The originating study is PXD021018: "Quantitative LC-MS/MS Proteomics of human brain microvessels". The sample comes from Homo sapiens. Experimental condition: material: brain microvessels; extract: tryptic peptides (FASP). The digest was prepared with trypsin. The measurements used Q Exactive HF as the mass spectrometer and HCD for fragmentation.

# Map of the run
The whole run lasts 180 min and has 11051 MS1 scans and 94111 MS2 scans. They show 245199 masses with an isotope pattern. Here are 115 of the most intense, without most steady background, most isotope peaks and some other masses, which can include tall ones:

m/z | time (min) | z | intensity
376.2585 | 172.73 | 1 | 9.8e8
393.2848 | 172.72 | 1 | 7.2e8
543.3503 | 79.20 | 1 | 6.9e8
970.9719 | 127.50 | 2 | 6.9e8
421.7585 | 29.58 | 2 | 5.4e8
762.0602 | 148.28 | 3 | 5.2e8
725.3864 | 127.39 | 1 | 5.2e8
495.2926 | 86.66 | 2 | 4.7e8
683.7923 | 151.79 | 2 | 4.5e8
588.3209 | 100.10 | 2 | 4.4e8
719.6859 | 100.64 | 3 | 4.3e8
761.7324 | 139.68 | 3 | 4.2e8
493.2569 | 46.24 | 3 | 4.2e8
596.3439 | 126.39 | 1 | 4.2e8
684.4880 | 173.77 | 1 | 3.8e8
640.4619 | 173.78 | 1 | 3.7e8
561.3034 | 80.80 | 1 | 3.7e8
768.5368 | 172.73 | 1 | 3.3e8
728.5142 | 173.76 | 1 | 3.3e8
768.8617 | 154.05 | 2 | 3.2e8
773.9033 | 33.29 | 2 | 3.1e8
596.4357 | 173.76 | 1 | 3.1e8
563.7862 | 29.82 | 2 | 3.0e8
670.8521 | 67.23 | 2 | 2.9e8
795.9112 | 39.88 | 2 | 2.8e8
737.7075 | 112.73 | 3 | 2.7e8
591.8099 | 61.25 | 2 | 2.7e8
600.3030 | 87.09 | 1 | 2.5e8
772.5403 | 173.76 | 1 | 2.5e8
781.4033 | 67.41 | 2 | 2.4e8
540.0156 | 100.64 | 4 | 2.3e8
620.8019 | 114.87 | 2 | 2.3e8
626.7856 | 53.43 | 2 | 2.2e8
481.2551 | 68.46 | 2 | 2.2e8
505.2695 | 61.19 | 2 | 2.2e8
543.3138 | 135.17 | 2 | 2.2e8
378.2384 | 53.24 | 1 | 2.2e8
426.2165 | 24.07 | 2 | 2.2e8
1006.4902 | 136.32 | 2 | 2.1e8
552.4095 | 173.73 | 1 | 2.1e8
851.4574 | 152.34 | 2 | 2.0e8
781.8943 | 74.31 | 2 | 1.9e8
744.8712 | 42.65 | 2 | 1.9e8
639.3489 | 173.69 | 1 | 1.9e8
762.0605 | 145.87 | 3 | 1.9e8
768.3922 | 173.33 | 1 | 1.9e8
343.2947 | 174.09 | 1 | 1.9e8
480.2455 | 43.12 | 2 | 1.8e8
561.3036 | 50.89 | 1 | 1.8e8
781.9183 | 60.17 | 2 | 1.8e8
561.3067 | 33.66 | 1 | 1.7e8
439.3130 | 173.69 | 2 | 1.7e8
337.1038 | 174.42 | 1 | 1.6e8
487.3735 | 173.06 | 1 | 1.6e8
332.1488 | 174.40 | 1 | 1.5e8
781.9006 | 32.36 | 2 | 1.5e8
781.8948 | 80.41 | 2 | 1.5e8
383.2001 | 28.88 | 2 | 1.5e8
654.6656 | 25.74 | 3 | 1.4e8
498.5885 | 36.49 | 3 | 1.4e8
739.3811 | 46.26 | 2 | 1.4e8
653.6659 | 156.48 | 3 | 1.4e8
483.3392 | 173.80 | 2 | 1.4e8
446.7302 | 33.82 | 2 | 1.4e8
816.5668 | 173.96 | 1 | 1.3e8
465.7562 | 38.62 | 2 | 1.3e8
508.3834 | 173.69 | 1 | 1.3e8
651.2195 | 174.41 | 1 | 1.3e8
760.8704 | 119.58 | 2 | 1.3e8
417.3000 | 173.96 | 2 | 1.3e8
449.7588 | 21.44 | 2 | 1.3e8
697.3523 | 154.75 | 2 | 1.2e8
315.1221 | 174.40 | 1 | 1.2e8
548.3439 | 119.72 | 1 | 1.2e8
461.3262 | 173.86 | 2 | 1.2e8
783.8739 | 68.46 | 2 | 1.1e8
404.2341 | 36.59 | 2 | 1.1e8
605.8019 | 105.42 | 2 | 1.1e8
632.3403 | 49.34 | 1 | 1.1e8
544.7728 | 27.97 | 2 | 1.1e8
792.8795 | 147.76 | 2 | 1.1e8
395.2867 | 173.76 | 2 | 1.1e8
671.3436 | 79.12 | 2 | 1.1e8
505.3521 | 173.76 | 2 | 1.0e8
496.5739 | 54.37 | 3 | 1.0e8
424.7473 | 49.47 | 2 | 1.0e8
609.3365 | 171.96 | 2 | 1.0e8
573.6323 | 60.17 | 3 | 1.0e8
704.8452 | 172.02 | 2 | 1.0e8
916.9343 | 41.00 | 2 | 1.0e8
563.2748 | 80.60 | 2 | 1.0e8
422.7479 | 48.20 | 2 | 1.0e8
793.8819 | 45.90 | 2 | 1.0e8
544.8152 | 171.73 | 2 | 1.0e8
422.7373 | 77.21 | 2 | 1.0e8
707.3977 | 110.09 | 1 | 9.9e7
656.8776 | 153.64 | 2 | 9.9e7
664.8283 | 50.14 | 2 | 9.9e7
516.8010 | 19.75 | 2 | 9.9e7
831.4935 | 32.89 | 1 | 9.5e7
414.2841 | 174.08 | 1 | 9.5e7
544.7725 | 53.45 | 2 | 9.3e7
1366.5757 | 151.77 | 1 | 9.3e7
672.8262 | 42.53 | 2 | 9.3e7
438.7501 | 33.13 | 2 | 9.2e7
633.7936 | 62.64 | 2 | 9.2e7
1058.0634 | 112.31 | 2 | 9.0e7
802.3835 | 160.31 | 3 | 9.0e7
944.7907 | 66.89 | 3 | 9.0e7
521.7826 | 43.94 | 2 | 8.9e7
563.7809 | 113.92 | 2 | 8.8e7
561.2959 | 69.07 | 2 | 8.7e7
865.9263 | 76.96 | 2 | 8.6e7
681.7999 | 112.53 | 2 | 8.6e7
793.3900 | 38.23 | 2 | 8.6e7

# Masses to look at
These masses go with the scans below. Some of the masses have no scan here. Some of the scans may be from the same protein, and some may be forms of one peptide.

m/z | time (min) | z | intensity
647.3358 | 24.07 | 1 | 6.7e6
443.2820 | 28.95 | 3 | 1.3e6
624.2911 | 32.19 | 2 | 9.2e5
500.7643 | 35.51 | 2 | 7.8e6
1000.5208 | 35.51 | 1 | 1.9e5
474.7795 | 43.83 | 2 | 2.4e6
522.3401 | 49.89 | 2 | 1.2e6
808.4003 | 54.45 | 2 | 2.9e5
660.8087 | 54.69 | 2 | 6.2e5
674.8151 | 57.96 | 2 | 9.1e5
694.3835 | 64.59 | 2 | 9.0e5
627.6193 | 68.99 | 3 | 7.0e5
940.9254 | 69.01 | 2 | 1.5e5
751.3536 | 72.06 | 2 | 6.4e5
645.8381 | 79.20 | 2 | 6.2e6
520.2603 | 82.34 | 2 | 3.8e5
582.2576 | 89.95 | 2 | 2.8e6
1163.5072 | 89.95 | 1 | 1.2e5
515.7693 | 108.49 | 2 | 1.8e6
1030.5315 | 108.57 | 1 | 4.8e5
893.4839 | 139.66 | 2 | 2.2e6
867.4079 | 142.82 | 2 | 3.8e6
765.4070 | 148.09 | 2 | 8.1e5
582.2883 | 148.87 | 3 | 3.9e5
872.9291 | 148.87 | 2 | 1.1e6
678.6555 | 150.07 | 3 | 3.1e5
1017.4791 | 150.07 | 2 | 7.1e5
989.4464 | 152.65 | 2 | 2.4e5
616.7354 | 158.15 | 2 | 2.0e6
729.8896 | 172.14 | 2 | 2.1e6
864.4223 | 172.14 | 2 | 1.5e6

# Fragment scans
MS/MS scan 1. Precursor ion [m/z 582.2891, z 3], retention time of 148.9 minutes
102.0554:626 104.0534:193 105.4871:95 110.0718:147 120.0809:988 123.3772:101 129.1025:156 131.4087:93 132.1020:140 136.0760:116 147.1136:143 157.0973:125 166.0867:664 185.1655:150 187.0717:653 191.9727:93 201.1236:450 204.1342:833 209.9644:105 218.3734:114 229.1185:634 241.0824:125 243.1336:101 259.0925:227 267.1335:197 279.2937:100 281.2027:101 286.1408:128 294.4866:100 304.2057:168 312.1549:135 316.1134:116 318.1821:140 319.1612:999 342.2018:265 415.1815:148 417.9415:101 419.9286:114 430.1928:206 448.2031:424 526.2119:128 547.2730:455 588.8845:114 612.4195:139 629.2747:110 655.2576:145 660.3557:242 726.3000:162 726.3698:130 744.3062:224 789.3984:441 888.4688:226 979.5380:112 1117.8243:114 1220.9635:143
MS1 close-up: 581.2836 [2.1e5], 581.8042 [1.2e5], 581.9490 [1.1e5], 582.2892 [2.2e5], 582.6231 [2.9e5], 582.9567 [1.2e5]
Fragment annotation: 147.1136 [y1 +K]; 204.1342 [y2 +G]; 319.1612 [y3 +N[Deamidated]]; 448.2031 [y4 +E]; 547.2730 [y5 +V]; 660.3557 [y6 +L]; 789.3984 [y7 +E]; 888.4688 [y8 +V]; 259.0925 [b2 +EE]; 415.1815 [b4 +VG]; 744.3062 [b7 +EEA]; 129.1025 [y1-18]; 430.1928 [y4-18]; 241.0824 [b2-18]; 526.2119 [b5-18]; 655.2576 [b6-18]; 726.3000 [b7-18]; 102.0554 [a1]; 157.0973 [internal-VG]; 187.0717 [internal-GE]; 201.1236 [internal-EV-28]; 229.1185 [internal-EV]; 243.1336 [internal-EL]; 286.1408 [internal-EVG]; 316.1134 [internal-GEE]; 342.2018 [internal-IVE]
Shortlist: {"EEVGEEAIVELVEN[Deamidated]GK": "99%"}
Source protein: Myosin-9 (MYH9, P35579)

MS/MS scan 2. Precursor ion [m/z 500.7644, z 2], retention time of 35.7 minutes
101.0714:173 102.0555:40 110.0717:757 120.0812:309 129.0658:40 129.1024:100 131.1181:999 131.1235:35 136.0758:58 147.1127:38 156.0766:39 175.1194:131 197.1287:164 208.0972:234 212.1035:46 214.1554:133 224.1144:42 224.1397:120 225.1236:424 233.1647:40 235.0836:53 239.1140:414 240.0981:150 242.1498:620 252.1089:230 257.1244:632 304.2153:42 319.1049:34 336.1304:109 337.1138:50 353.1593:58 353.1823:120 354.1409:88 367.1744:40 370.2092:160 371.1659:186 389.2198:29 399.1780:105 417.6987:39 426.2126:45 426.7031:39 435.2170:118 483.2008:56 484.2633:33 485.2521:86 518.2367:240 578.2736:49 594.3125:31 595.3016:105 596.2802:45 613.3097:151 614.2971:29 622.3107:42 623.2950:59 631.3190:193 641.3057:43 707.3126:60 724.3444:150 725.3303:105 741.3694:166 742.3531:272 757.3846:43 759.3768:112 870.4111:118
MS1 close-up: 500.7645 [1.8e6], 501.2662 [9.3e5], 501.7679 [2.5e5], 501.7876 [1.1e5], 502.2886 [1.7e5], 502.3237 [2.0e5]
Fragment annotation: 257.1244 [y2 +HT]; 371.1659 [y3 +N]; 518.2367 [y4 +F]; 631.3190 [y5 +L]; 759.3768 [y6 +Q]; 242.1498 [b2 +LQ]; 370.2092 [b3 +Q]; 102.0555 [y1-18]; 239.1140 [y2-18]; 353.1593 [y3-18]; 354.1409 [y3-17]; 613.3097 [y5-18]; 614.2971 [y5-17]; 741.3694 [y6-18]; 742.3531 [y6-17]; 870.4111 [y7-17]; 435.2170 [y7-18(2+)]; 224.1397 [b2-18]; 225.1236 [b2-17]; 353.1823 [b3-17]; 214.1554 [a2]; 224.1144 [internal-NH-28]; 252.1089 [internal-NH]; 389.2198 [internal-QLF]; 399.1780 [internal-FNH]; 101.0714 [imm. Q]; 110.0717 [imm. H]; 120.0812 [imm. F]
Shortlist: {"LQQLFNHT": "99%"}
Source protein: Myosin-9 (MYH9, P35579) (or a close relative)

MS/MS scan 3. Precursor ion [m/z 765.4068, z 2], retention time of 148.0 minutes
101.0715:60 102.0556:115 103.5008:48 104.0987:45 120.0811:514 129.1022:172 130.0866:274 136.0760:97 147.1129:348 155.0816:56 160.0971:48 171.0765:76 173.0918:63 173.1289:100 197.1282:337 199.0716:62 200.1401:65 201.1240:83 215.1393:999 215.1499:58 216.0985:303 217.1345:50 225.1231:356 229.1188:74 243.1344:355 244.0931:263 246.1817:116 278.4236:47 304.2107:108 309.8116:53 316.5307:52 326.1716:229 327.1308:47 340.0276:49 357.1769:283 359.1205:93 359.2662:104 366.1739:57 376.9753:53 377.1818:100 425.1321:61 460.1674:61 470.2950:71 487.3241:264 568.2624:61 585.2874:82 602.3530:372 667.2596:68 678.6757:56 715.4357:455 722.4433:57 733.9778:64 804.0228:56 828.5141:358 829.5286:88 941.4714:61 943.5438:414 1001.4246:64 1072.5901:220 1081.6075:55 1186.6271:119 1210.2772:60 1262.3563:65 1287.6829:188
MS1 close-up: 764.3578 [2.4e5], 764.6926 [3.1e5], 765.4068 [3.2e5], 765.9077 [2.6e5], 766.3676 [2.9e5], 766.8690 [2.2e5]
Fragment annotation: 147.1129 [y1 +K]; 246.1817 [y2 +V]; 359.2662 [y3 +L]; 487.3241 [y4 +Q]; 602.3530 [y5 +D]; 715.4357 [y6 +L]; 828.5141 [y7 +L]; 943.5438 [y8 +D]; 1072.5901 [y9 +E]; 1186.6271 [y10 +N]; 1287.6829 [y11 +T]; 243.1344 [b2 +EL]; 129.1022 [y1-18]; 130.0866 [y1-17]; 470.2950 [y4-17]; 225.1231 [b2-18]; 326.1716 [b3-18]; 102.0556 [a1]; 215.1393 [a2]; 201.1240 [internal-DL-28]; 216.0985 [internal-TN]; 229.1188 [internal-DL]; 244.0931 [internal-NE]; 357.1769 [internal-LDQ]; 359.1205 [internal-NED]; 460.1674 [internal-TNED]; 101.0715 [imm. Q]
Shortlist: {"ELTNEDLLDQLVK": "99%"}
Source protein: Lamina-associated polypeptide 2, isoforms beta/gamma (TMPO, P42167)

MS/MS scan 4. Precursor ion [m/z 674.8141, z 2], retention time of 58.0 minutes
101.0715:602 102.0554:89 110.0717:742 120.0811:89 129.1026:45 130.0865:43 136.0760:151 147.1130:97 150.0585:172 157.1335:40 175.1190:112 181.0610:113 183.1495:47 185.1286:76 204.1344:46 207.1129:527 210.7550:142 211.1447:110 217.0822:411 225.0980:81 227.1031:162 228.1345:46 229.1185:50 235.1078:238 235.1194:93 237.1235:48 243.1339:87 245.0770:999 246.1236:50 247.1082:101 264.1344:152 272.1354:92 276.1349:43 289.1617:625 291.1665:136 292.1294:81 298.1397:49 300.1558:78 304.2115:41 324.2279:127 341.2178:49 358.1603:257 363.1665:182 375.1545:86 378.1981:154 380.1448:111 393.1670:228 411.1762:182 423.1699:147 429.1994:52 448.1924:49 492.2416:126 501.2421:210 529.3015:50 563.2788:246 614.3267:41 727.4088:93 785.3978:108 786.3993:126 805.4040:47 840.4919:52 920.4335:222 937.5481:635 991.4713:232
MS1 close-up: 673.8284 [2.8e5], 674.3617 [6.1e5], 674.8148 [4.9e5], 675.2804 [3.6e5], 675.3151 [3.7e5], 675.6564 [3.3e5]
Fragment annotation: 147.1130 [y1 +K]; 204.1344 [y2 +G]; 291.1665 [y3 +S]; 378.1981 [y4 +S]; 492.2416 [y5 +N]; 563.2788 [y6 +A]; 805.4040 [y8 +EI]; 920.4335 [y9 +D]; 991.4713 [y10 +A]; 245.0770 [b2 +DE]; 358.1603 [b3 +L]; 429.1994 [b4 +A]; 129.1026 [y1-18]; 130.0865 [y1-17]; 217.0822 [a2]; 300.1558 [internal-LAD]; 102.0554 [imm. E]
Shortlist: {"DELADEIANSSGK": "99%"}
Source protein: Myosin-9 (MYH9, P35579)

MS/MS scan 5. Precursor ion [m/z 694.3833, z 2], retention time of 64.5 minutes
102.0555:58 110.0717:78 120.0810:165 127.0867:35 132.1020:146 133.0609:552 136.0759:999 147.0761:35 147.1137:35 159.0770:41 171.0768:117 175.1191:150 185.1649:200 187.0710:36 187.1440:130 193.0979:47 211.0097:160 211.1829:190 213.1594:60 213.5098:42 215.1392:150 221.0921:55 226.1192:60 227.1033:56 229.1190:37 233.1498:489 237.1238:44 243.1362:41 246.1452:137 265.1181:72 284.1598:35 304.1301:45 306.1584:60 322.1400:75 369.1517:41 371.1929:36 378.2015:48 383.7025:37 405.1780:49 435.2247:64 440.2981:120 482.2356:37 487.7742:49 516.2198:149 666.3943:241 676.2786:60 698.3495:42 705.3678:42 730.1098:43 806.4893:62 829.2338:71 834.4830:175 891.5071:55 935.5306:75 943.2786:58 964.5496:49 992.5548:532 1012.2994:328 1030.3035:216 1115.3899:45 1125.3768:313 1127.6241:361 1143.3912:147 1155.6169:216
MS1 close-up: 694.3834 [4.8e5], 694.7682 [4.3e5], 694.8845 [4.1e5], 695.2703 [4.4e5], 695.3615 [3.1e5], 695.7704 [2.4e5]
Fragment annotation: 132.1020 [y1 +L]; 233.1498 [y2 +T]; 213.1594 [b2 +LV]; 440.2981 [b4 +AR]; 666.3943 [b6 +PE]; 834.4830 [b8 +PA]; 935.5306 [b9 +T]; 992.5548 [b10 +G]; 1155.6169 [b11 +Y]; 215.1392 [y2-18]; 378.2015 [y3-18]; 435.2247 [y4-18]; 487.7742 [b10-18(2+)]; 185.1649 [a2]; 806.4893 [a8]; 1127.6241 [a11]; 159.0770 [internal-TG]; 193.0979 [internal-GY-28]; 221.0921 [internal-GY]; 227.1033 [internal-PE]; 237.1238 [internal-YT-28]; 265.1181 [internal-YT]; 304.1301 [internal-TGY-18]; 322.1400 [internal-TGY]; 102.0555 [imm. E]; 136.0759 [imm. Y]
Shortlist: {"LVARPEPATGYTL": "99%"}
Source protein: Fascin (FSCN1, Q16658)

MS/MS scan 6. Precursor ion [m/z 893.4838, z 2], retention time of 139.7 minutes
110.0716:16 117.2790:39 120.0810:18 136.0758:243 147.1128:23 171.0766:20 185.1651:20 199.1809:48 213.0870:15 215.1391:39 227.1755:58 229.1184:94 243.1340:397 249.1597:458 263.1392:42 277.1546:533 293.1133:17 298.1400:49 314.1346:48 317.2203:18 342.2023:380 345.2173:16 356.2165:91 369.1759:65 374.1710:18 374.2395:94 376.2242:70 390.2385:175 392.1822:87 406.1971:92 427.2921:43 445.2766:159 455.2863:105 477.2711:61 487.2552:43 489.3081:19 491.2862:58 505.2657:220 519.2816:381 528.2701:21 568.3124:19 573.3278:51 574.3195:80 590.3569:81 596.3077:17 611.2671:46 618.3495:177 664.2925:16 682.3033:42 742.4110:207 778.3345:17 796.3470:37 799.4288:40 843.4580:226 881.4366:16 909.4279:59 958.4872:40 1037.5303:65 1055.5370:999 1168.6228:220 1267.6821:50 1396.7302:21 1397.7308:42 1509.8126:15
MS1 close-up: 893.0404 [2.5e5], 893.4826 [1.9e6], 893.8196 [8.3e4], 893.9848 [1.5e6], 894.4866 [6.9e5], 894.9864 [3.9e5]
Fragment annotation: 147.1128 [y1 +K]; 317.2203 [y3 +GL]; 374.2395 [y4 +G]; 445.2766 [y5 +A]; 574.3195 [y6 +E]; 742.4110 [y8 +PA]; 843.4580 [y9 +T]; 958.4872 [y10 +D]; 1055.5370 [y11 +P]; 528.2701 [y11(2+)]; 1168.6228 [y12 +I]; 1267.6821 [y13 +V]; 1396.7302 [y14 +E]; 1509.8126 [y15 +I]; 277.1546 [b2 +YI]; 390.2385 [b3 +I]; 519.2816 [b4 +E]; 618.3495 [b5 +V]; 1037.5303 [y11-18]; 249.1597 [a2]; 491.2862 [a4]; 590.3569 [a5]; 199.1809 [internal-II-28]; 213.0870 [internal-PD]; 215.1391 [internal-IE-28]; 227.1755 [internal-II]; 229.1184 [internal-EV]; 243.1340 [internal-IE]; 298.1400 [internal-PAE]; 314.1346 [internal-PDT]; 342.2023 [internal-IEV]; 356.2165 [internal-IIE]; 369.1759 [internal-PAEA]; 455.2863 [internal-IIEV]; 611.2671 [internal-PDTPAE]; 136.0758 [imm. Y]
Shortlist: {"YIIEVIPDTPAEAGGLK": "99%"}
Source protein: Serine protease HTRA1 (HTRA1, Q92743)

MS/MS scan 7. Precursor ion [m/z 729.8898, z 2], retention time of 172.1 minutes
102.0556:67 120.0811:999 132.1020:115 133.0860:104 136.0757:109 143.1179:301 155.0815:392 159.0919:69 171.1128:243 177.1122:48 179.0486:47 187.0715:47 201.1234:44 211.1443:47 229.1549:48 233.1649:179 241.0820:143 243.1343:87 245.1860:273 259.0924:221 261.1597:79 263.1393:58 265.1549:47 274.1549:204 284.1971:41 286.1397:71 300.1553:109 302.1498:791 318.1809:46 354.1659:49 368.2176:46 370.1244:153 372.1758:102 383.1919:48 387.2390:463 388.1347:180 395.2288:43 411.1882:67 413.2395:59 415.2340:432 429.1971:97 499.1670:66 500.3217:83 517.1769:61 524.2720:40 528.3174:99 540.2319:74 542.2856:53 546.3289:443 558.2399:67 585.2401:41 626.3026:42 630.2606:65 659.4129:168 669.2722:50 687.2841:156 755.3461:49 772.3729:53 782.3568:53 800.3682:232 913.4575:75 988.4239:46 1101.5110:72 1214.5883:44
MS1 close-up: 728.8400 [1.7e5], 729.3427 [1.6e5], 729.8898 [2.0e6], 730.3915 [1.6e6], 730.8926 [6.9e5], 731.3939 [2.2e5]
Fragment annotation: 132.1020 [y1 +L]; 245.1860 [y2 +I]; 546.3289 [y5 +PGF]; 659.4129 [y6 +L]; 171.1128 [b2 +GI]; 300.1553 [b3 +E]; 429.1971 [b4 +E]; 558.2399 [b5 +E]; 687.2841 [b6 +E]; 800.3682 [b7 +I]; 913.4575 [b8 +L]; 1214.5883 [b11 +PGF]; 411.1882 [b4-18]; 540.2319 [b5-18]; 669.2722 [b6-18]; 782.3568 [b7-18]; 143.1179 [a2]; 772.3729 [a7]; 155.0815 [internal-PG]; 211.1443 [internal-LP]; 233.1649 [internal-FI-28]; 241.0820 [internal-EE-18]; 243.1343 [internal-IE]; 259.0924 [internal-EE]; 261.1597 [internal-FI]; 302.1498 [internal-PGF]; 318.1809 [internal-GFI]; 354.1659 [internal-IEE-18]; 370.1244 [internal-EEE-18]; 372.1758 [internal-IEE]; 388.1347 [internal-EEE]; 415.2340 [internal-LPGF]; 517.1769 [internal-EEEE]; 102.0556 [imm. E]; 120.0811 [imm. F]
Shortlist: {"GIEEEEILPGFIL": "99%"}
Source protein: Eukaryotic peptide chain release factor GTP-binding subunit ERF3B (GSPT2, Q8IYD1) (or a close relative)

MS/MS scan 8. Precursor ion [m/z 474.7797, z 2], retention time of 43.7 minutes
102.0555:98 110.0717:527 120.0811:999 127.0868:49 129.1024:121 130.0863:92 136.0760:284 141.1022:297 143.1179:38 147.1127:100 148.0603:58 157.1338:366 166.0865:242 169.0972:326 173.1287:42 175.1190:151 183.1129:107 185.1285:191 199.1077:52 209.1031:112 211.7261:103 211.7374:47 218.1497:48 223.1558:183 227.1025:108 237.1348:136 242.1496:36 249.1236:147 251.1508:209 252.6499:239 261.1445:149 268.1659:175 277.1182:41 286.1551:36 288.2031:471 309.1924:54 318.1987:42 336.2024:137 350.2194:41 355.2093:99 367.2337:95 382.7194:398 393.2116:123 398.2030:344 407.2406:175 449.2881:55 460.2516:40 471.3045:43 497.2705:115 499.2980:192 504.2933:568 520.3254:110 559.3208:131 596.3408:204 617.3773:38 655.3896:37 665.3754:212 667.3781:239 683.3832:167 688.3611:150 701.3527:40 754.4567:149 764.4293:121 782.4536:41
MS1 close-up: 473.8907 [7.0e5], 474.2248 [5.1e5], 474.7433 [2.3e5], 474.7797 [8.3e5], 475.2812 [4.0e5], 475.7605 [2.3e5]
Fragment annotation: 148.0603 [y1 +E]; 261.1445 [y2 +I]; 398.2030 [y3 +H]; 497.2705 [y4 +V]; 596.3408 [y5 +V]; 667.3781 [y6 +A]; 764.4293 [y7 +P]; 382.7194 [y7(2+)]; 185.1285 [b2 +IA]; 157.1338 [a2]; 268.1659 [internal-PAV]; 336.2024 [internal-VVH]; 350.2194 [internal-VHI]; 367.2337 [internal-PAVV]; 407.2406 [internal-AVVH]; 449.2881 [internal-VVHI]; 504.2933 [internal-PAVVH]; 617.3773 [internal-PAVVHI]; 102.0555 [imm. E]; 110.0717 [imm. H]
Shortlist: {"IAPAVVHIE": "99%"}
Source protein: Serine protease HTRA1 (HTRA1, Q92743) (or a close relative)

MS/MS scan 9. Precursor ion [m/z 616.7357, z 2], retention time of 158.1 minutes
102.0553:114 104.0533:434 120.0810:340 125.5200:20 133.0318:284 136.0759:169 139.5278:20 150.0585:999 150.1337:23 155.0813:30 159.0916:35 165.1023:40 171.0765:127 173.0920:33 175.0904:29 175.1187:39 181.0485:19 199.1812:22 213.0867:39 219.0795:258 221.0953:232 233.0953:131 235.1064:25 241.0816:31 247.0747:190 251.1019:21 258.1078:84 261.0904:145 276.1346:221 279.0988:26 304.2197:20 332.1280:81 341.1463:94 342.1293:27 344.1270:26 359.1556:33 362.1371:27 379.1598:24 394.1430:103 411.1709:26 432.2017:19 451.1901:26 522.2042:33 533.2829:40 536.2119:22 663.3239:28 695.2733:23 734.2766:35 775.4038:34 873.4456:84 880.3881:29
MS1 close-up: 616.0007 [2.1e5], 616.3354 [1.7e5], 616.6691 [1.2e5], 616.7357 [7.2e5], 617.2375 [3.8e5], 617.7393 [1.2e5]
Fragment annotation: 150.0585 [y1 +M]; 221.0953 [y2 +A]; 247.0747 [b2 +DM]; 394.1430 [b3 +F]; 522.2042 [b4 +Q]; 332.1280 [y3-18]; 734.2766 [b6-18]; 219.0795 [a2]; 233.0953 [internal-TM]; 258.1078 [internal-QE]; 261.0904 [internal-ME]; 276.1346 [internal-FQ]; 341.1463 [internal-QET-18]; 344.1270 [internal-ETM-18]; 359.1556 [internal-QET]; 362.1371 [internal-ETM]; 102.0553 [imm. E]; 104.0533 [imm. M]; 120.0810 [imm. F]
Shortlist: {"DMFQETMEAM": "99%"}
Source protein: Myosin-9 (MYH9, P35579)

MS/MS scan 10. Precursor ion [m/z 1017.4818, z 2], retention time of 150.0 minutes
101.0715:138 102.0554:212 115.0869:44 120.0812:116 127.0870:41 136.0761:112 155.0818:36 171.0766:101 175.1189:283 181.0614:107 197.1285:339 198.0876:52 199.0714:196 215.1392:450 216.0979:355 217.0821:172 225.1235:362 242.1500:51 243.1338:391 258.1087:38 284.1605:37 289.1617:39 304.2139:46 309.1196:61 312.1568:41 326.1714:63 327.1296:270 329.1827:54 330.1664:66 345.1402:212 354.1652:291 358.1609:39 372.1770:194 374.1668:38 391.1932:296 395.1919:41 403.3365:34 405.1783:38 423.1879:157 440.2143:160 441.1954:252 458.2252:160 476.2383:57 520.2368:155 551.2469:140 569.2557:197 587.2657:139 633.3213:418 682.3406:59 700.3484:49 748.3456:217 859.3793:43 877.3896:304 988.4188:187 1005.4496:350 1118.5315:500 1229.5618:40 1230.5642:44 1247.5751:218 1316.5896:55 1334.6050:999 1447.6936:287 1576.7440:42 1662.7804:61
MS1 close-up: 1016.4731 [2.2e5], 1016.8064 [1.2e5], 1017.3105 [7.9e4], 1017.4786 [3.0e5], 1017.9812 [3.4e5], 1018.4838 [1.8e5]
Fragment annotation: 175.1189 [y1 +R]; 391.1932 [y3 +SE]; 520.2368 [y4 +E]; 633.3213 [y5 +L]; 748.3456 [y6 +D]; 877.3896 [y7 +E]; 1005.4496 [y8 +Q]; 1118.5315 [y9 +L]; 1247.5751 [y10 +E]; 1334.6050 [y11 +S]; 1447.6936 [y12 +I]; 1662.7804 [y14 +SQ]; 243.1338 [b2 +EL]; 372.1770 [b3 +E]; 587.2657 [b5 +SQ]; 700.3484 [b6 +I]; 374.1668 [y3-17]; 859.3793 [y7-18]; 988.4188 [y8-17]; 1229.5618 [y10-18]; 1316.5896 [y11-18]; 225.1235 [b2-18]; 354.1652 [b3-18]; 441.1954 [b4-18]; 569.2557 [b5-18]; 682.3406 [b6-18]; 102.0554 [a1]; 215.1392 [a2]; 198.0876 [internal-SQ-18]; 199.0714 [internal-ES-18]; 216.0979 [internal-SQ]; 217.0821 [internal-ES]; 242.1500 [internal-QI]; 258.1087 [internal-QE]; 312.1568 [internal-LES-18]; 327.1296 [internal-ESQ-18]; 329.1827 [internal-SQI]; 330.1664 [internal-LES]; 345.1402 [internal-ESQ]; 358.1609 [internal-EDL]; 458.2252 [internal-LESQ]; 101.0715 [imm. Q]; 1230.5642 [y10-18 iso1]
Shortlist: {"ELESQISELQEDLESER": "99%"}
Source protein: Myosin-9 (MYH9, P35579)

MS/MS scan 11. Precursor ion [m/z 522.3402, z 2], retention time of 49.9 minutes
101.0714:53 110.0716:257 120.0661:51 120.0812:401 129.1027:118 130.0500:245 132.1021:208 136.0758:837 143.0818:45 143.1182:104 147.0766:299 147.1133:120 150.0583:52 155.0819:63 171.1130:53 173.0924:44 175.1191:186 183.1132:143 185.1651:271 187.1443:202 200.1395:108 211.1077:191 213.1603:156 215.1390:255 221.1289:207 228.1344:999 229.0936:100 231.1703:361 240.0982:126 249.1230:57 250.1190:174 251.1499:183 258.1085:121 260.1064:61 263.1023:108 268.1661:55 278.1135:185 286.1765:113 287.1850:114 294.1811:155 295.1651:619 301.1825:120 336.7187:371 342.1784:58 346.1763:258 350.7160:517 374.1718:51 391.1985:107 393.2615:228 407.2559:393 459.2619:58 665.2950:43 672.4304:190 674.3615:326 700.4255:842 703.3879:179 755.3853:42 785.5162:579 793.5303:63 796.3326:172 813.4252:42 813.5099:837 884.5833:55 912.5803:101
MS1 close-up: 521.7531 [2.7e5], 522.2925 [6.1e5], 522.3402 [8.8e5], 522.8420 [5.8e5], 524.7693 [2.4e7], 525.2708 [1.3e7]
Fragment annotation: 132.1021 [y1 +L]; 231.1703 [y2 +V]; 793.5303 [y7]; 251.1499 [b2 +LH]; 407.2559 [b3 +R]; 301.1825 [b5(2+) +PP]; 700.4255 [b6 +V]; 350.7160 [b6(2+)]; 813.5099 [b7 +I]; 912.5803 [b8 +V]; 213.1603 [y2-18]; 672.4304 [a6]; 785.5162 [a7]; 884.5833 [a8]; 294.1811 [internal-PPV]; 110.0716 [imm. H]
Shortlist: {"LHRPPVIVL": "99%"}
Source protein: Serine protease HTRA1 (HTRA1, Q92743)

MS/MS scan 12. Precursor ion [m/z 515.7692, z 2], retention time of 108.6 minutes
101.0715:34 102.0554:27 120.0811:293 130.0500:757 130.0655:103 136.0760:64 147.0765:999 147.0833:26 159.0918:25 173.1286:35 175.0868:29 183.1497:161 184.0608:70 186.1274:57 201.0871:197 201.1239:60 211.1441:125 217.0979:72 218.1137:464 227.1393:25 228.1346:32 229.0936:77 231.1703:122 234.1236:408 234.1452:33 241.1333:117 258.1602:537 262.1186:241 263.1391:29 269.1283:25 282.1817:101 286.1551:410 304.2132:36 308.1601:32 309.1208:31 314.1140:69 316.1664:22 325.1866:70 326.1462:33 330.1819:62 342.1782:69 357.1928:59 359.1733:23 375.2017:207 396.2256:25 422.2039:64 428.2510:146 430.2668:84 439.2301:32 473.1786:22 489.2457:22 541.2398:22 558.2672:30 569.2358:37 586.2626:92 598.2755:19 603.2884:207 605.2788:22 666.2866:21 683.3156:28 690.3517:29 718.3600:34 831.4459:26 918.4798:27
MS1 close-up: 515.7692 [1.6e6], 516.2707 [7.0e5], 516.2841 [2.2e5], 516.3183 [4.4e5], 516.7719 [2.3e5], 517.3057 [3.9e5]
Fragment annotation: 147.0765 [y1 +Q]; 218.1137 [y2 +A]; 428.2510 [y4 +PL]; 262.1186 [b2 +NF]; 375.2017 [b3 +I]; 489.2457 [b4 +N]; 603.2884 [b5 +N]; 130.0500 [y1-17]; 201.0871 [y2-17]; 357.1928 [b3-18]; 586.2626 [b5-17]; 683.3156 [b6-17]; 234.1236 [a2]; 183.1497 [internal-PL-28]; 211.1441 [internal-PL]; 228.1346 [internal-IN]; 229.0936 [internal-NN]; 282.1817 [internal-PLA]; 325.1866 [internal-NPL]; 326.1462 [internal-NNP]; 342.1782 [internal-INN]; 396.2256 [internal-NPLA]; 439.2301 [internal-INNP]; 101.0715 [imm. Q]; 120.0811 [imm. F]
Shortlist: {"NFINNPLAQ": "99%"}
Source protein: Myosin-9 (MYH9, P35579)

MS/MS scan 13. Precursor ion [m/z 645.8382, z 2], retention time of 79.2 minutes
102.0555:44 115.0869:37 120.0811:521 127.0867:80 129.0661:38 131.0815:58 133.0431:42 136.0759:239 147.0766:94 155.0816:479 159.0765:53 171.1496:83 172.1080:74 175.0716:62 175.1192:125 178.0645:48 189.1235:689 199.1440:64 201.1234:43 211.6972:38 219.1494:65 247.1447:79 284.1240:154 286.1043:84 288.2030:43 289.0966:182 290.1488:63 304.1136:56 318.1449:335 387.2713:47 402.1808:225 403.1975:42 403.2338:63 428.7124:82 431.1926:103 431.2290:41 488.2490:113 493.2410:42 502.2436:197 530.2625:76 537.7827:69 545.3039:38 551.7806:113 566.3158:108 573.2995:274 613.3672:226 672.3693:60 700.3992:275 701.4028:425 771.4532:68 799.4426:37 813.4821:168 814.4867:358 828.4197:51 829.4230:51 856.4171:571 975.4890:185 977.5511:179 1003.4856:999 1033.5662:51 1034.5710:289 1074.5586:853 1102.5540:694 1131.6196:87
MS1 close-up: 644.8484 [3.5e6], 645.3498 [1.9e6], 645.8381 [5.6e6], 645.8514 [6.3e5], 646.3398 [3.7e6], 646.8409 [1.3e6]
Fragment annotation: 189.1235 [y2 +VA]; 175.0716 [b2 +SS]; 304.1136 [b3 +E]; 573.2995 [b5 +LR]; 856.4171 [b8 +PGE]; 428.7124 [b8(2+)]; 1003.4856 [b9 +F]; 502.2436 [b9(2+)]; 1102.5540 [b10 +V]; 551.7806 [b10(2+)]; 286.1043 [b3-18]; 493.2410 [b9-18(2+)]; 147.0766 [a2]; 545.3039 [a5]; 828.4197 [a8]; 975.4890 [a9]; 1074.5586 [a10]; 284.1240 [internal-PGE]; 431.1926 [internal-PGEF]; 530.2625 [internal-PGEFV]; 102.0555 [imm. E]; 120.0811 [imm. F]; 829.4230 [a8 iso1]
Shortlist: {"SSELRPGEFVVA": "99%"}
Source protein: Serine protease HTRA1 (HTRA1, Q92743)

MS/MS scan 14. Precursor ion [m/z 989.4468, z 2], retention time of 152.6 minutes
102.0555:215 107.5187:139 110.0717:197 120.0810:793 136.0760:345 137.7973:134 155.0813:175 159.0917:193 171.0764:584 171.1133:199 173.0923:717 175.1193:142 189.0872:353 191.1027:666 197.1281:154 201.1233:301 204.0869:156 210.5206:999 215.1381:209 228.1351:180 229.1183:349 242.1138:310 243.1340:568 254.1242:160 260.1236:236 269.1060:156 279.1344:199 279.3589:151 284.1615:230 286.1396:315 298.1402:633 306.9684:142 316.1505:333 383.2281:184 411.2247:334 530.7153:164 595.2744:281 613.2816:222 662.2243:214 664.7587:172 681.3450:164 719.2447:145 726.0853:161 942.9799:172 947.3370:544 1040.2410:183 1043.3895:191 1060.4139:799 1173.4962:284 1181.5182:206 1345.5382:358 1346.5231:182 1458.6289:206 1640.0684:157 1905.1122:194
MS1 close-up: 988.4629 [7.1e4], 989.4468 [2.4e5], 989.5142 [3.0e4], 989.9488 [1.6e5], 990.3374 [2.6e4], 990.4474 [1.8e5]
Fragment annotation: 191.1027 [y2 +TA]; 269.1060 [b2 +MH]; 662.2243 [b5 +DYD]; 719.2447 [b6 +G]; 947.3370 [b8 +NN]; 1060.4139 [b9 +L]; 530.7153 [b9(2+)]; 1173.4962 [b10 +L]; 1345.5382 [b12 +DG]; 1458.6289 [b13 +L]; 173.0923 [y2-18]; 260.1236 [y3-18]; 1043.3895 [b9-17]; 664.7587 [b12-17(2+)]; 286.1396 [internal-LDG]; 102.0555 [imm. E]; 110.0717 [imm. H]; 136.0760 [imm. Y]
Shortlist: {"MHDYDGNNLLDGLELSTA": "99%"}
Source protein: Multiple coagulation factor deficiency protein 2 (MCFD2, Q8NI22)

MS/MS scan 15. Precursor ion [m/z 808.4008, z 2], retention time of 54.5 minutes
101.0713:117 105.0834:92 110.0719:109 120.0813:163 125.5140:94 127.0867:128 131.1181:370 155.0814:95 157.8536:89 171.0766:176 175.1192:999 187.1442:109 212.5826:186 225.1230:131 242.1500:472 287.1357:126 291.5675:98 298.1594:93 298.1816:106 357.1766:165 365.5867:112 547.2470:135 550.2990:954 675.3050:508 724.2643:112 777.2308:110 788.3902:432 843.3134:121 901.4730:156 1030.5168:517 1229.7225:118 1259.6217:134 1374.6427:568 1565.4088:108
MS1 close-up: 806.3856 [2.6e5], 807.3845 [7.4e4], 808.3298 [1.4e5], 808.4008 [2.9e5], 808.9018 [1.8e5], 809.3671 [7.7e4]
Fragment annotation: 175.1192 [y1 +R]; 547.2470 [y4 +EEN]; 675.3050 [y5 +Q]; 788.3902 [y6 +L]; 901.4730 [y7 +L]; 1030.5168 [y8 +E]; 1259.6217 [y10 +TQ]; 1374.6427 [y11 +D]; 242.1500 [b2 +LQ]; 357.1766 [b3 +D]; 225.1230 [b2-17]; 101.0713 [imm. Q]
Shortlist: {"LQDTQELLQEENR": "99%"}
Source protein: Myosin-9 (MYH9, P35579)

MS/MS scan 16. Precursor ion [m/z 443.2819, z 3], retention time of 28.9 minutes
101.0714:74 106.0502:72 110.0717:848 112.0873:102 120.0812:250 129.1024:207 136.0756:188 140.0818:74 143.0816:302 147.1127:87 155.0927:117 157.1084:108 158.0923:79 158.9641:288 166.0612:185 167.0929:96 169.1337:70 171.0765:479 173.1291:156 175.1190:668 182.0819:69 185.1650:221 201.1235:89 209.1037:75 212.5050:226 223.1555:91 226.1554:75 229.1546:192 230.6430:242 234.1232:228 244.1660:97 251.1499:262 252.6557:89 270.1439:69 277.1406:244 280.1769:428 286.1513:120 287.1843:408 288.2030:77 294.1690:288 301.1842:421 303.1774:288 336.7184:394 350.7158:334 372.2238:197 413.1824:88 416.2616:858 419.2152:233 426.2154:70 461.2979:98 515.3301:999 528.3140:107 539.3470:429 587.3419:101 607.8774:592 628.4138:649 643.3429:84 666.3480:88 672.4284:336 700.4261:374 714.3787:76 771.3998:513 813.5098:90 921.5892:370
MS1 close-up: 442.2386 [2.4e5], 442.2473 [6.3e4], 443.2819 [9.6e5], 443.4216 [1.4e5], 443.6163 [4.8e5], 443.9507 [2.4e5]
Against scan 11, the neutral mass is about 284.16 Da heavier. The peaks in common include scan 11's b2, b5(2+), b6, b6(2+) and b7. Shifted by that mass: scan 11's y1 to 416.2616 (y3 here), y2 to 515.3301 (y4 here).
Fragment annotation: 175.1190 [y1 +R]; 303.1774 [y2 +Q]; 416.2616 [y3 +L]; 515.3301 [y4 +V]; 628.4138 [y5 +I]; 921.5892 [y8 +PPV]; 461.2979 [y8(2+)]; 539.3470 [y9(2+) +R]; 607.8774 [y10(2+) +H]; 251.1499 [b2 +LH]; 252.6557 [b4(2+) +RP]; 301.1842 [b5(2+) +P]; 700.4261 [b6 +V]; 350.7158 [b6(2+)]; 813.5098 [b7 +I]; 157.1084 [y1-18]; 158.0923 [y1-17]; 286.1513 [y2-17]; 223.1555 [a2]; 672.4284 [a6]; 294.1690 [internal-HR]; 101.0714 [imm. Q]; 110.0717 [imm. H]; 112.0873 [imm. R-17]
Shortlist: {"LHRPPVIVLQR": "99%"}
Source protein: Serine protease HTRA1 (HTRA1, Q92743)

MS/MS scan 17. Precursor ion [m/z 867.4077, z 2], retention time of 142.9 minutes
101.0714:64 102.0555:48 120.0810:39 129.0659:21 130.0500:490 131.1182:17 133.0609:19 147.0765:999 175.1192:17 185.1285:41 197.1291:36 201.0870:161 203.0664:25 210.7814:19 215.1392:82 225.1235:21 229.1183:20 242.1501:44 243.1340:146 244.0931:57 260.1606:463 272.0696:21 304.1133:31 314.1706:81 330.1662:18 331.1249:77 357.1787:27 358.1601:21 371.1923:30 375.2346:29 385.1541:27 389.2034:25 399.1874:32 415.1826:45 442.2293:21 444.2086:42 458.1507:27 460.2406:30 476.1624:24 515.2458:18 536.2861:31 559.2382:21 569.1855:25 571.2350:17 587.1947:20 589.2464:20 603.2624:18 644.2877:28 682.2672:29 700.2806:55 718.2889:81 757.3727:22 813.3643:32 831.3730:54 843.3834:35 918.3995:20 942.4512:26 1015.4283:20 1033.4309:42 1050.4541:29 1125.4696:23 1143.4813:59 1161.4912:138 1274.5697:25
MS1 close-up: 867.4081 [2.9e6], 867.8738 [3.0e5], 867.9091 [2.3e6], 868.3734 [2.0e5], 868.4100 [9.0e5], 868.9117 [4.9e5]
Fragment annotation: 147.0765 [y1 +Q]; 260.1606 [y2 +L]; 389.2034 [y3 +E]; 460.2406 [y4 +A]; 243.1340 [b2 +LE]; 415.1826 [b4 +GD]; 603.2624 [b6 +ST]; 718.2889 [b7 +D]; 831.3730 [b8 +L]; 918.3995 [b9 +S]; 1033.4309 [b10 +D]; 1161.4912 [b11 +Q]; 1274.5697 [b12 +I]; 129.0659 [y1-18]; 130.0500 [y1-17]; 242.1501 [y2-18]; 371.1923 [y3-18]; 442.2293 [y4-18]; 225.1235 [b2-18]; 700.2806 [b7-18]; 813.3643 [b8-18]; 1015.4283 [b10-18]; 1143.4813 [b11-18]; 215.1392 [a2]; 185.1285 [internal-IA]; 201.0870 [internal-AE]; 203.0664 [internal-DS]; 229.1183 [internal-DL]; 244.0931 [internal-DQ]; 304.1133 [internal-DST]; 314.1706 [internal-IAE]; 330.1662 [internal-TDL]; 331.1249 [internal-SDQ]; 357.1787 [internal-DQI]; 444.2086 [internal-LSDQ]; 101.0714 [imm. Q]; 102.0555 [imm. E]
Shortlist: {"LEGDSTDLSDQIAELQ": "99%"}
Source protein: Myosin-9 (MYH9, P35579)

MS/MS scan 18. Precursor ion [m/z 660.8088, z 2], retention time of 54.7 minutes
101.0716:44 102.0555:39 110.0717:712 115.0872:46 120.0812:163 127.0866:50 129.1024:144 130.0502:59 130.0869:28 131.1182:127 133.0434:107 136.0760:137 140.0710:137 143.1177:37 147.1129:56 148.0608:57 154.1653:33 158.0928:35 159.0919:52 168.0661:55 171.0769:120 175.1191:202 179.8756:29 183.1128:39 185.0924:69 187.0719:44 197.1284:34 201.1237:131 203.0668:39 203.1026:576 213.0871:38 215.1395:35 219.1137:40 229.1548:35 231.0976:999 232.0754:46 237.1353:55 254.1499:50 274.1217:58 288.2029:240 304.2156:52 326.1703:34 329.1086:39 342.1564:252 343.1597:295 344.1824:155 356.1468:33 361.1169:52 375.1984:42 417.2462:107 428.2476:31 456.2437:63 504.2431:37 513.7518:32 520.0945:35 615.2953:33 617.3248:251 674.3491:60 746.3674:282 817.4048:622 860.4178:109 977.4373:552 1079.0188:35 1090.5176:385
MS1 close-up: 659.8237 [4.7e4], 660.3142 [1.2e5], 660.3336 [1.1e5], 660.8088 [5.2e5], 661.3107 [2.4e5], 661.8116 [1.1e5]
Fragment annotation: 175.1191 [y1 +R]; 288.2029 [y2 +L]; 417.2462 [y3 +E]; 617.3248 [y5 +AE]; 746.3674 [y6 +E]; 817.4048 [y7 +A]; 977.4373 [y8 +C[Carbamidomethyl]]; 1090.5176 [y9 +L]; 231.0976 [b2 +TE]; 344.1824 [b3 +L]; 158.0928 [y1-17]; 213.0871 [b2-18]; 326.1703 [b3-18]; 203.1026 [a2]; 232.0754 [internal-C[Carbamidomethyl]A]; 274.1217 [internal-LC[Carbamidomethyl]]; 361.1169 [internal-C[Carbamidomethyl]AE]; 102.0555 [imm. E]; 133.0434 [imm. C(cam)]
Shortlist: {"TELC[Carbamidomethyl]AEAEELR": "99%"}
Source protein: Myosin-9 (MYH9, P35579)

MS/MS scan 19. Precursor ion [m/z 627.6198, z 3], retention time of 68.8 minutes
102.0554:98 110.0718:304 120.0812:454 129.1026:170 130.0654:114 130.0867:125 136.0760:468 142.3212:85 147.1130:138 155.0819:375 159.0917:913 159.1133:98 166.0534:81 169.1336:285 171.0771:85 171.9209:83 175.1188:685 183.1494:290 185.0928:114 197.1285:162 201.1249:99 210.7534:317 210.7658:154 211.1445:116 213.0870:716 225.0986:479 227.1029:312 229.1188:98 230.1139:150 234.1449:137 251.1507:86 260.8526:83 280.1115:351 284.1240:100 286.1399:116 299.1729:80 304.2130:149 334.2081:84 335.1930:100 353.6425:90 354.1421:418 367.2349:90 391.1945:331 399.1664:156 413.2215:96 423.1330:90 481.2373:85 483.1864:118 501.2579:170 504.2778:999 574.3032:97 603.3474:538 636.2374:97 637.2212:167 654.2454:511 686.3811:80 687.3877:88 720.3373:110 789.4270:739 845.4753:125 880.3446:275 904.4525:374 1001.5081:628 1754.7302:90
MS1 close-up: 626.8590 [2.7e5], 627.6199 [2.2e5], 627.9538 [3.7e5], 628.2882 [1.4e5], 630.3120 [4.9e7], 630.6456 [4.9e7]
Fragment annotation: 175.1188 [y1 +R]; 391.1945 [y3 +SE]; 504.2778 [y4 +L]; 603.3474 [y5 +V]; 789.4270 [y6 +W]; 904.4525 [y7 +D]; 1001.5081 [y8 +P]; 501.2579 [y8(2+)]; 225.0986 [b2 +SH]; 354.1421 [b3 +E]; 483.1864 [b4 +E]; 654.2454 [b6 +NG]; 880.3446 [b8 +PE]; 636.2374 [b6-18]; 637.2212 [b6-17]; 155.0819 [internal-GP]; 185.0928 [internal-PD-28]; 201.1249 [internal-LS]; 213.0870 [internal-PD]; 227.1029 [internal-PE]; 284.1240 [internal-GPE]; 399.1664 [internal-PDW]; 102.0554 [imm. E]; 110.0718 [imm. H]; 159.0917 [imm. W]
Shortlist: {"SHEENGPEPDWVLSER": "99%"}
Source protein: Reticulocalbin-1 (RCN1, Q15293)

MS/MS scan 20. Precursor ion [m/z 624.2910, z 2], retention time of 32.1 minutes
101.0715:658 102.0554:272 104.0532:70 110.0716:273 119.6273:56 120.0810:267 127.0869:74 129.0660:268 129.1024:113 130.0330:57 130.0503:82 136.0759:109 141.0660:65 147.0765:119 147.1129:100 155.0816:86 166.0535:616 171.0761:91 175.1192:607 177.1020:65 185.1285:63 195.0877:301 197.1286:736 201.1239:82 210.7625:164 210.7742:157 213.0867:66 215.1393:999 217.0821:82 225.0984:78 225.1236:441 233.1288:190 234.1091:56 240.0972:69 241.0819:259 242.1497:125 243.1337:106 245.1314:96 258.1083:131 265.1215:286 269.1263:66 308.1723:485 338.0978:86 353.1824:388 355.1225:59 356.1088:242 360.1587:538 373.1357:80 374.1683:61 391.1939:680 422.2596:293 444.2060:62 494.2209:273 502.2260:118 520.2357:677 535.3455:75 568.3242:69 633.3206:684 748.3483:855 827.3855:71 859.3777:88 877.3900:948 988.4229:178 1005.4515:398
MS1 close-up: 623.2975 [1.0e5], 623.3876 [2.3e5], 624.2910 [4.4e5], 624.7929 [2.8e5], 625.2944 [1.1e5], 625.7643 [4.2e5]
Against scan 10, the neutral mass is about 786.38 Da lighter. Shared peaks include that scan's b2, y1, y3, y4, y5, y6, y7 and y8.
Fragment annotation: 175.1192 [y1 +R]; 391.1939 [y3 +SE]; 520.2357 [y4 +E]; 633.3206 [y5 +L]; 748.3483 [y6 +D]; 877.3900 [y7 +E]; 1005.4515 [y8 +Q]; 243.1337 [b2 +EL]; 374.1683 [y3-17]; 502.2260 [y4-18]; 859.3777 [y7-18]; 988.4229 [y8-17]; 494.2209 [y8-18(2+)]; 225.1236 [b2-18]; 353.1824 [b3-18]; 102.0554 [a1]; 215.1393 [a2]; 217.0821 [internal-ES]; 240.0972 [internal-QE-18]; 242.1497 [internal-LQ]; 258.1083 [internal-QE]; 355.1225 [internal-QED-18]; 373.1357 [internal-QED]; 101.0715 [imm. Q]
Shortlist: {"ELQEDLESER": "99%"}
Source protein: Myosin-9 (MYH9, P35579)

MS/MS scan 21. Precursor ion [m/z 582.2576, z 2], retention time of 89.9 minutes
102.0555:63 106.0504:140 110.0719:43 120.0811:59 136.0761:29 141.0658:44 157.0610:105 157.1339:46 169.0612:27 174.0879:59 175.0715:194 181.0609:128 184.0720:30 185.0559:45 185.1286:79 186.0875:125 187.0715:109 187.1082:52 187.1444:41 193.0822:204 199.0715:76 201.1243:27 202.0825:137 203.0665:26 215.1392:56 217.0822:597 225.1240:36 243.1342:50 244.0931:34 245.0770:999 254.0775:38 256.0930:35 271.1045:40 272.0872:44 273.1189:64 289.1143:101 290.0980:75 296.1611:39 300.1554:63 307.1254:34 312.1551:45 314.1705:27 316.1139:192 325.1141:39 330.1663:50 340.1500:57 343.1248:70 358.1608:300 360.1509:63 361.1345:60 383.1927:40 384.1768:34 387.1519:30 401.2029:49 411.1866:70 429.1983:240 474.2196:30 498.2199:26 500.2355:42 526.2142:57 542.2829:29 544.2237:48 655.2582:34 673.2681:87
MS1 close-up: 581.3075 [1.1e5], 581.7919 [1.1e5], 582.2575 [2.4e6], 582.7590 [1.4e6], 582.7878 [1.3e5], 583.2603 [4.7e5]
Compared with scan 4, the neutral mass is about 185.11 Da lighter. Recurring here: that scan's b2, b3 and b4. Moved by the same mass: that scan's y3 to 106.0504 (y1 here), y4 to 193.0822 (y2 here), y5 to 307.1254 (y3 here).
Fragment annotation: 106.0504 [y1 +S]; 193.0822 [y2 +S]; 307.1254 [y3 +N]; 245.0770 [b2 +DE]; 358.1608 [b3 +L]; 429.1983 [b4 +A]; 544.2237 [b5 +D]; 673.2681 [b6 +E]; 175.0715 [y2-18]; 289.1143 [y3-18]; 290.0980 [y3-17]; 360.1509 [y4-18]; 361.1345 [y4-17]; 474.2196 [y5-17]; 340.1500 [b3-18]; 411.1866 [b4-18]; 526.2142 [b5-18]; 655.2582 [b6-18]; 217.0822 [a2]; 330.1663 [a3]; 401.2029 [a4]; 157.1339 [internal-LA-28]; 174.0879 [internal-NS-28]; 184.0720 [internal-NS-18]; 185.1286 [internal-LA]; 186.0875 [internal-AN]; 187.0715 [internal-AD]; 202.0825 [internal-NS]; 215.1392 [internal-EL-28]; 225.1240 [internal-EL-18]; 243.1342 [internal-EL]; 273.1189 [internal-ANS]; 296.1611 [internal-ELA-18]; 300.1554 [internal-LAD]; 314.1705 [internal-ELA]; 316.1139 [internal-ADE]; 102.0555 [imm. E]
Shortlist: {"DELADEIANSS": "99%"}
Source protein: Myosin-9 (MYH9, P35579)

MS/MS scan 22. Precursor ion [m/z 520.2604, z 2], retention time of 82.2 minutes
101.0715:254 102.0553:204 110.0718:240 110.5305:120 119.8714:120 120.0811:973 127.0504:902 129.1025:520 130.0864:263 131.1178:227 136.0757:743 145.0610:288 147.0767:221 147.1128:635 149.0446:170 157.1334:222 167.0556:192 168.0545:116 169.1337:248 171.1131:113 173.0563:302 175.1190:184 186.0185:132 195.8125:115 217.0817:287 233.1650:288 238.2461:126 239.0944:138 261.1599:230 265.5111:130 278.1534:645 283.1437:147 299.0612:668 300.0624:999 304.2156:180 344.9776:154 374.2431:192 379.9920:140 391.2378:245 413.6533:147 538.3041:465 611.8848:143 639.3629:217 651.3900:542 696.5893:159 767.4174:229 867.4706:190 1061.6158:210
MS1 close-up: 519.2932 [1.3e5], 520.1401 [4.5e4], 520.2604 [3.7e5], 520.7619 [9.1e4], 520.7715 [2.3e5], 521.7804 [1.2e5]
Fragment annotation: 147.1128 [y1 +K]; 278.1534 [y2 +M]; 391.2378 [y3 +L]; 538.3041 [y4 +F]; 651.3900 [y5 +L]; 867.4706 [y7 +SE]; 173.0563 [b2 +GD]; 129.1025 [y1-18]; 130.0864 [y1-17]; 145.0610 [a2]; 374.2431 [internal-LFL]; 102.0553 [imm. E]; 120.0811 [imm. F]
Shortlist: {"GDSELFLMK": "99%"}
Source protein: Fascin (FSCN1, Q16658)

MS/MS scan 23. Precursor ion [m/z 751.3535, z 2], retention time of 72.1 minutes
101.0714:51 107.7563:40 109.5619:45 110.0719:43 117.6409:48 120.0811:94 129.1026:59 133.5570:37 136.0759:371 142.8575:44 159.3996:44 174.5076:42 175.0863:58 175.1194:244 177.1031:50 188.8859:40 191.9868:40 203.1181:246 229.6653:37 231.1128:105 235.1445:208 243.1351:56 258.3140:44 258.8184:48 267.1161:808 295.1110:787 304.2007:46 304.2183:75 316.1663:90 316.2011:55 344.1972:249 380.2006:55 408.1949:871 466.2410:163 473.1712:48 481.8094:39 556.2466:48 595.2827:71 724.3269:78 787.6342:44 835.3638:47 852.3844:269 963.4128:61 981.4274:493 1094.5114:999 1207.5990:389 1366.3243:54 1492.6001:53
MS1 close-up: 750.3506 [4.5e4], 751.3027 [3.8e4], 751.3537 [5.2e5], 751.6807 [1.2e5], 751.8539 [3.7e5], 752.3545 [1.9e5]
Fragment annotation: 175.1194 [y1 +R]; 466.2410 [y3 +YQ]; 595.2827 [y4 +E]; 724.3269 [y5 +E]; 852.3844 [y6 +Q]; 981.4274 [y7 +E]; 1094.5114 [y8 +L]; 1207.5990 [y9 +I]; 295.1110 [b2 +M[Oxidation]F]; 408.1949 [b3 +I]; 835.3638 [y6-17]; 963.4128 [y7-18]; 231.1128 [b2-64]; 344.1972 [b3-64]; 267.1161 [a2]; 380.2006 [a3]; 243.1351 [internal-LE]; 101.0714 [imm. Q]; 120.0811 [imm. F]; 136.0759 [imm. Y]
Shortlist: {"M[Oxidation]FILEQEEYQR": "99%"}
Source protein: Myosin-9 (MYH9, P35579) (or a close relative)

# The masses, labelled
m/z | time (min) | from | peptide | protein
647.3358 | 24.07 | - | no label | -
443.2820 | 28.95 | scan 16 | LHRPPVIVLQR | HTRA1
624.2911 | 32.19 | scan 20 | ELQEDLESER | MYH9
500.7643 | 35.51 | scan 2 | LQQLFNHT | MYH9 (or a close relative)
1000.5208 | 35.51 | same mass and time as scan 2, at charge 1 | LQQLFNHT | MYH9 (or a close relative)
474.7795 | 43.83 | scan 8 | IAPAVVHIE | HTRA1 (or a close relative)
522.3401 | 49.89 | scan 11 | LHRPPVIVL | HTRA1
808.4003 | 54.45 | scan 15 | LQDTQELLQEENR | MYH9
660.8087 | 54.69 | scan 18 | TELC[Carbamidomethyl]AEAEELR | MYH9
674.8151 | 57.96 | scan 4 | DELADEIANSSGK | MYH9
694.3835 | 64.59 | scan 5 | LVARPEPATGYTL | FSCN1
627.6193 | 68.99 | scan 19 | SHEENGPEPDWVLSER | RCN1
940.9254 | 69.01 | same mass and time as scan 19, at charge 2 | SHEENGPEPDWVLSER | RCN1
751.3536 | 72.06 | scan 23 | M[Oxidation]FILEQEEYQR | MYH9 (or a close relative)
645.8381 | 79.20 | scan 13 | SSELRPGEFVVA | HTRA1
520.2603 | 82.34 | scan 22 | GDSELFLMK | FSCN1
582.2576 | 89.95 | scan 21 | DELADEIANSS | MYH9
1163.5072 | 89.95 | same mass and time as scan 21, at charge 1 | DELADEIANSS | MYH9
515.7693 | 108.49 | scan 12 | NFINNPLAQ | MYH9
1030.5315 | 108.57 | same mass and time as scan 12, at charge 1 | NFINNPLAQ | MYH9
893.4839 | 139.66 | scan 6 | YIIEVIPDTPAEAGGLK | HTRA1
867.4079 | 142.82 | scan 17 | LEGDSTDLSDQIAELQ | MYH9
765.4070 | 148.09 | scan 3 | ELTNEDLLDQLVK | TMPO
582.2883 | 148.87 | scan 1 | EEVGEEAIVELVEN[Deamidated]GK | MYH9
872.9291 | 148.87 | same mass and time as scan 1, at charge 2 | EEVGEEAIVELVEN[Deamidated]GK | MYH9
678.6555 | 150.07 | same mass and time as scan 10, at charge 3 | ELESQISELQEDLESER | MYH9
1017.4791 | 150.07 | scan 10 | ELESQISELQEDLESER | MYH9
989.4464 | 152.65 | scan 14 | MHDYDGNNLLDGLELSTA | MCFD2
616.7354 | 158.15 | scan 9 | DMFQETMEAM | MYH9
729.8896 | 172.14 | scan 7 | GIEEEEILPGFIL | GSPT2 (or a close relative)
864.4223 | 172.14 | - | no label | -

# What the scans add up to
- Scans 1, 2, 4, 9, 10, 12, 15, 17, 18, 20, 21 and 23: 12 peptides of Myosin-9 (MYH9, P35579). These scans cover residues 15-23, 48-63, 317-326, 476-494, 893-903, 1053-1068, 1108-1124, 1310-1322 and 1704-1716 of its 1960 residues. 2 of the peptides could also come from a close relative.
- Scans 5 and 22: 2 peptides of Fascin (FSCN1, Q16658). These scans cover residues 202-214 and 371-379 of its 493 residues.
- Scans 6, 8, 11, 13 and 16: 5 peptides of Serine protease HTRA1 (HTRA1, Q92743). These scans cover residues 142-152, 179-187, 270-281 and 413-429 of its 480 residues. 1 of the peptides could also come from a close relative.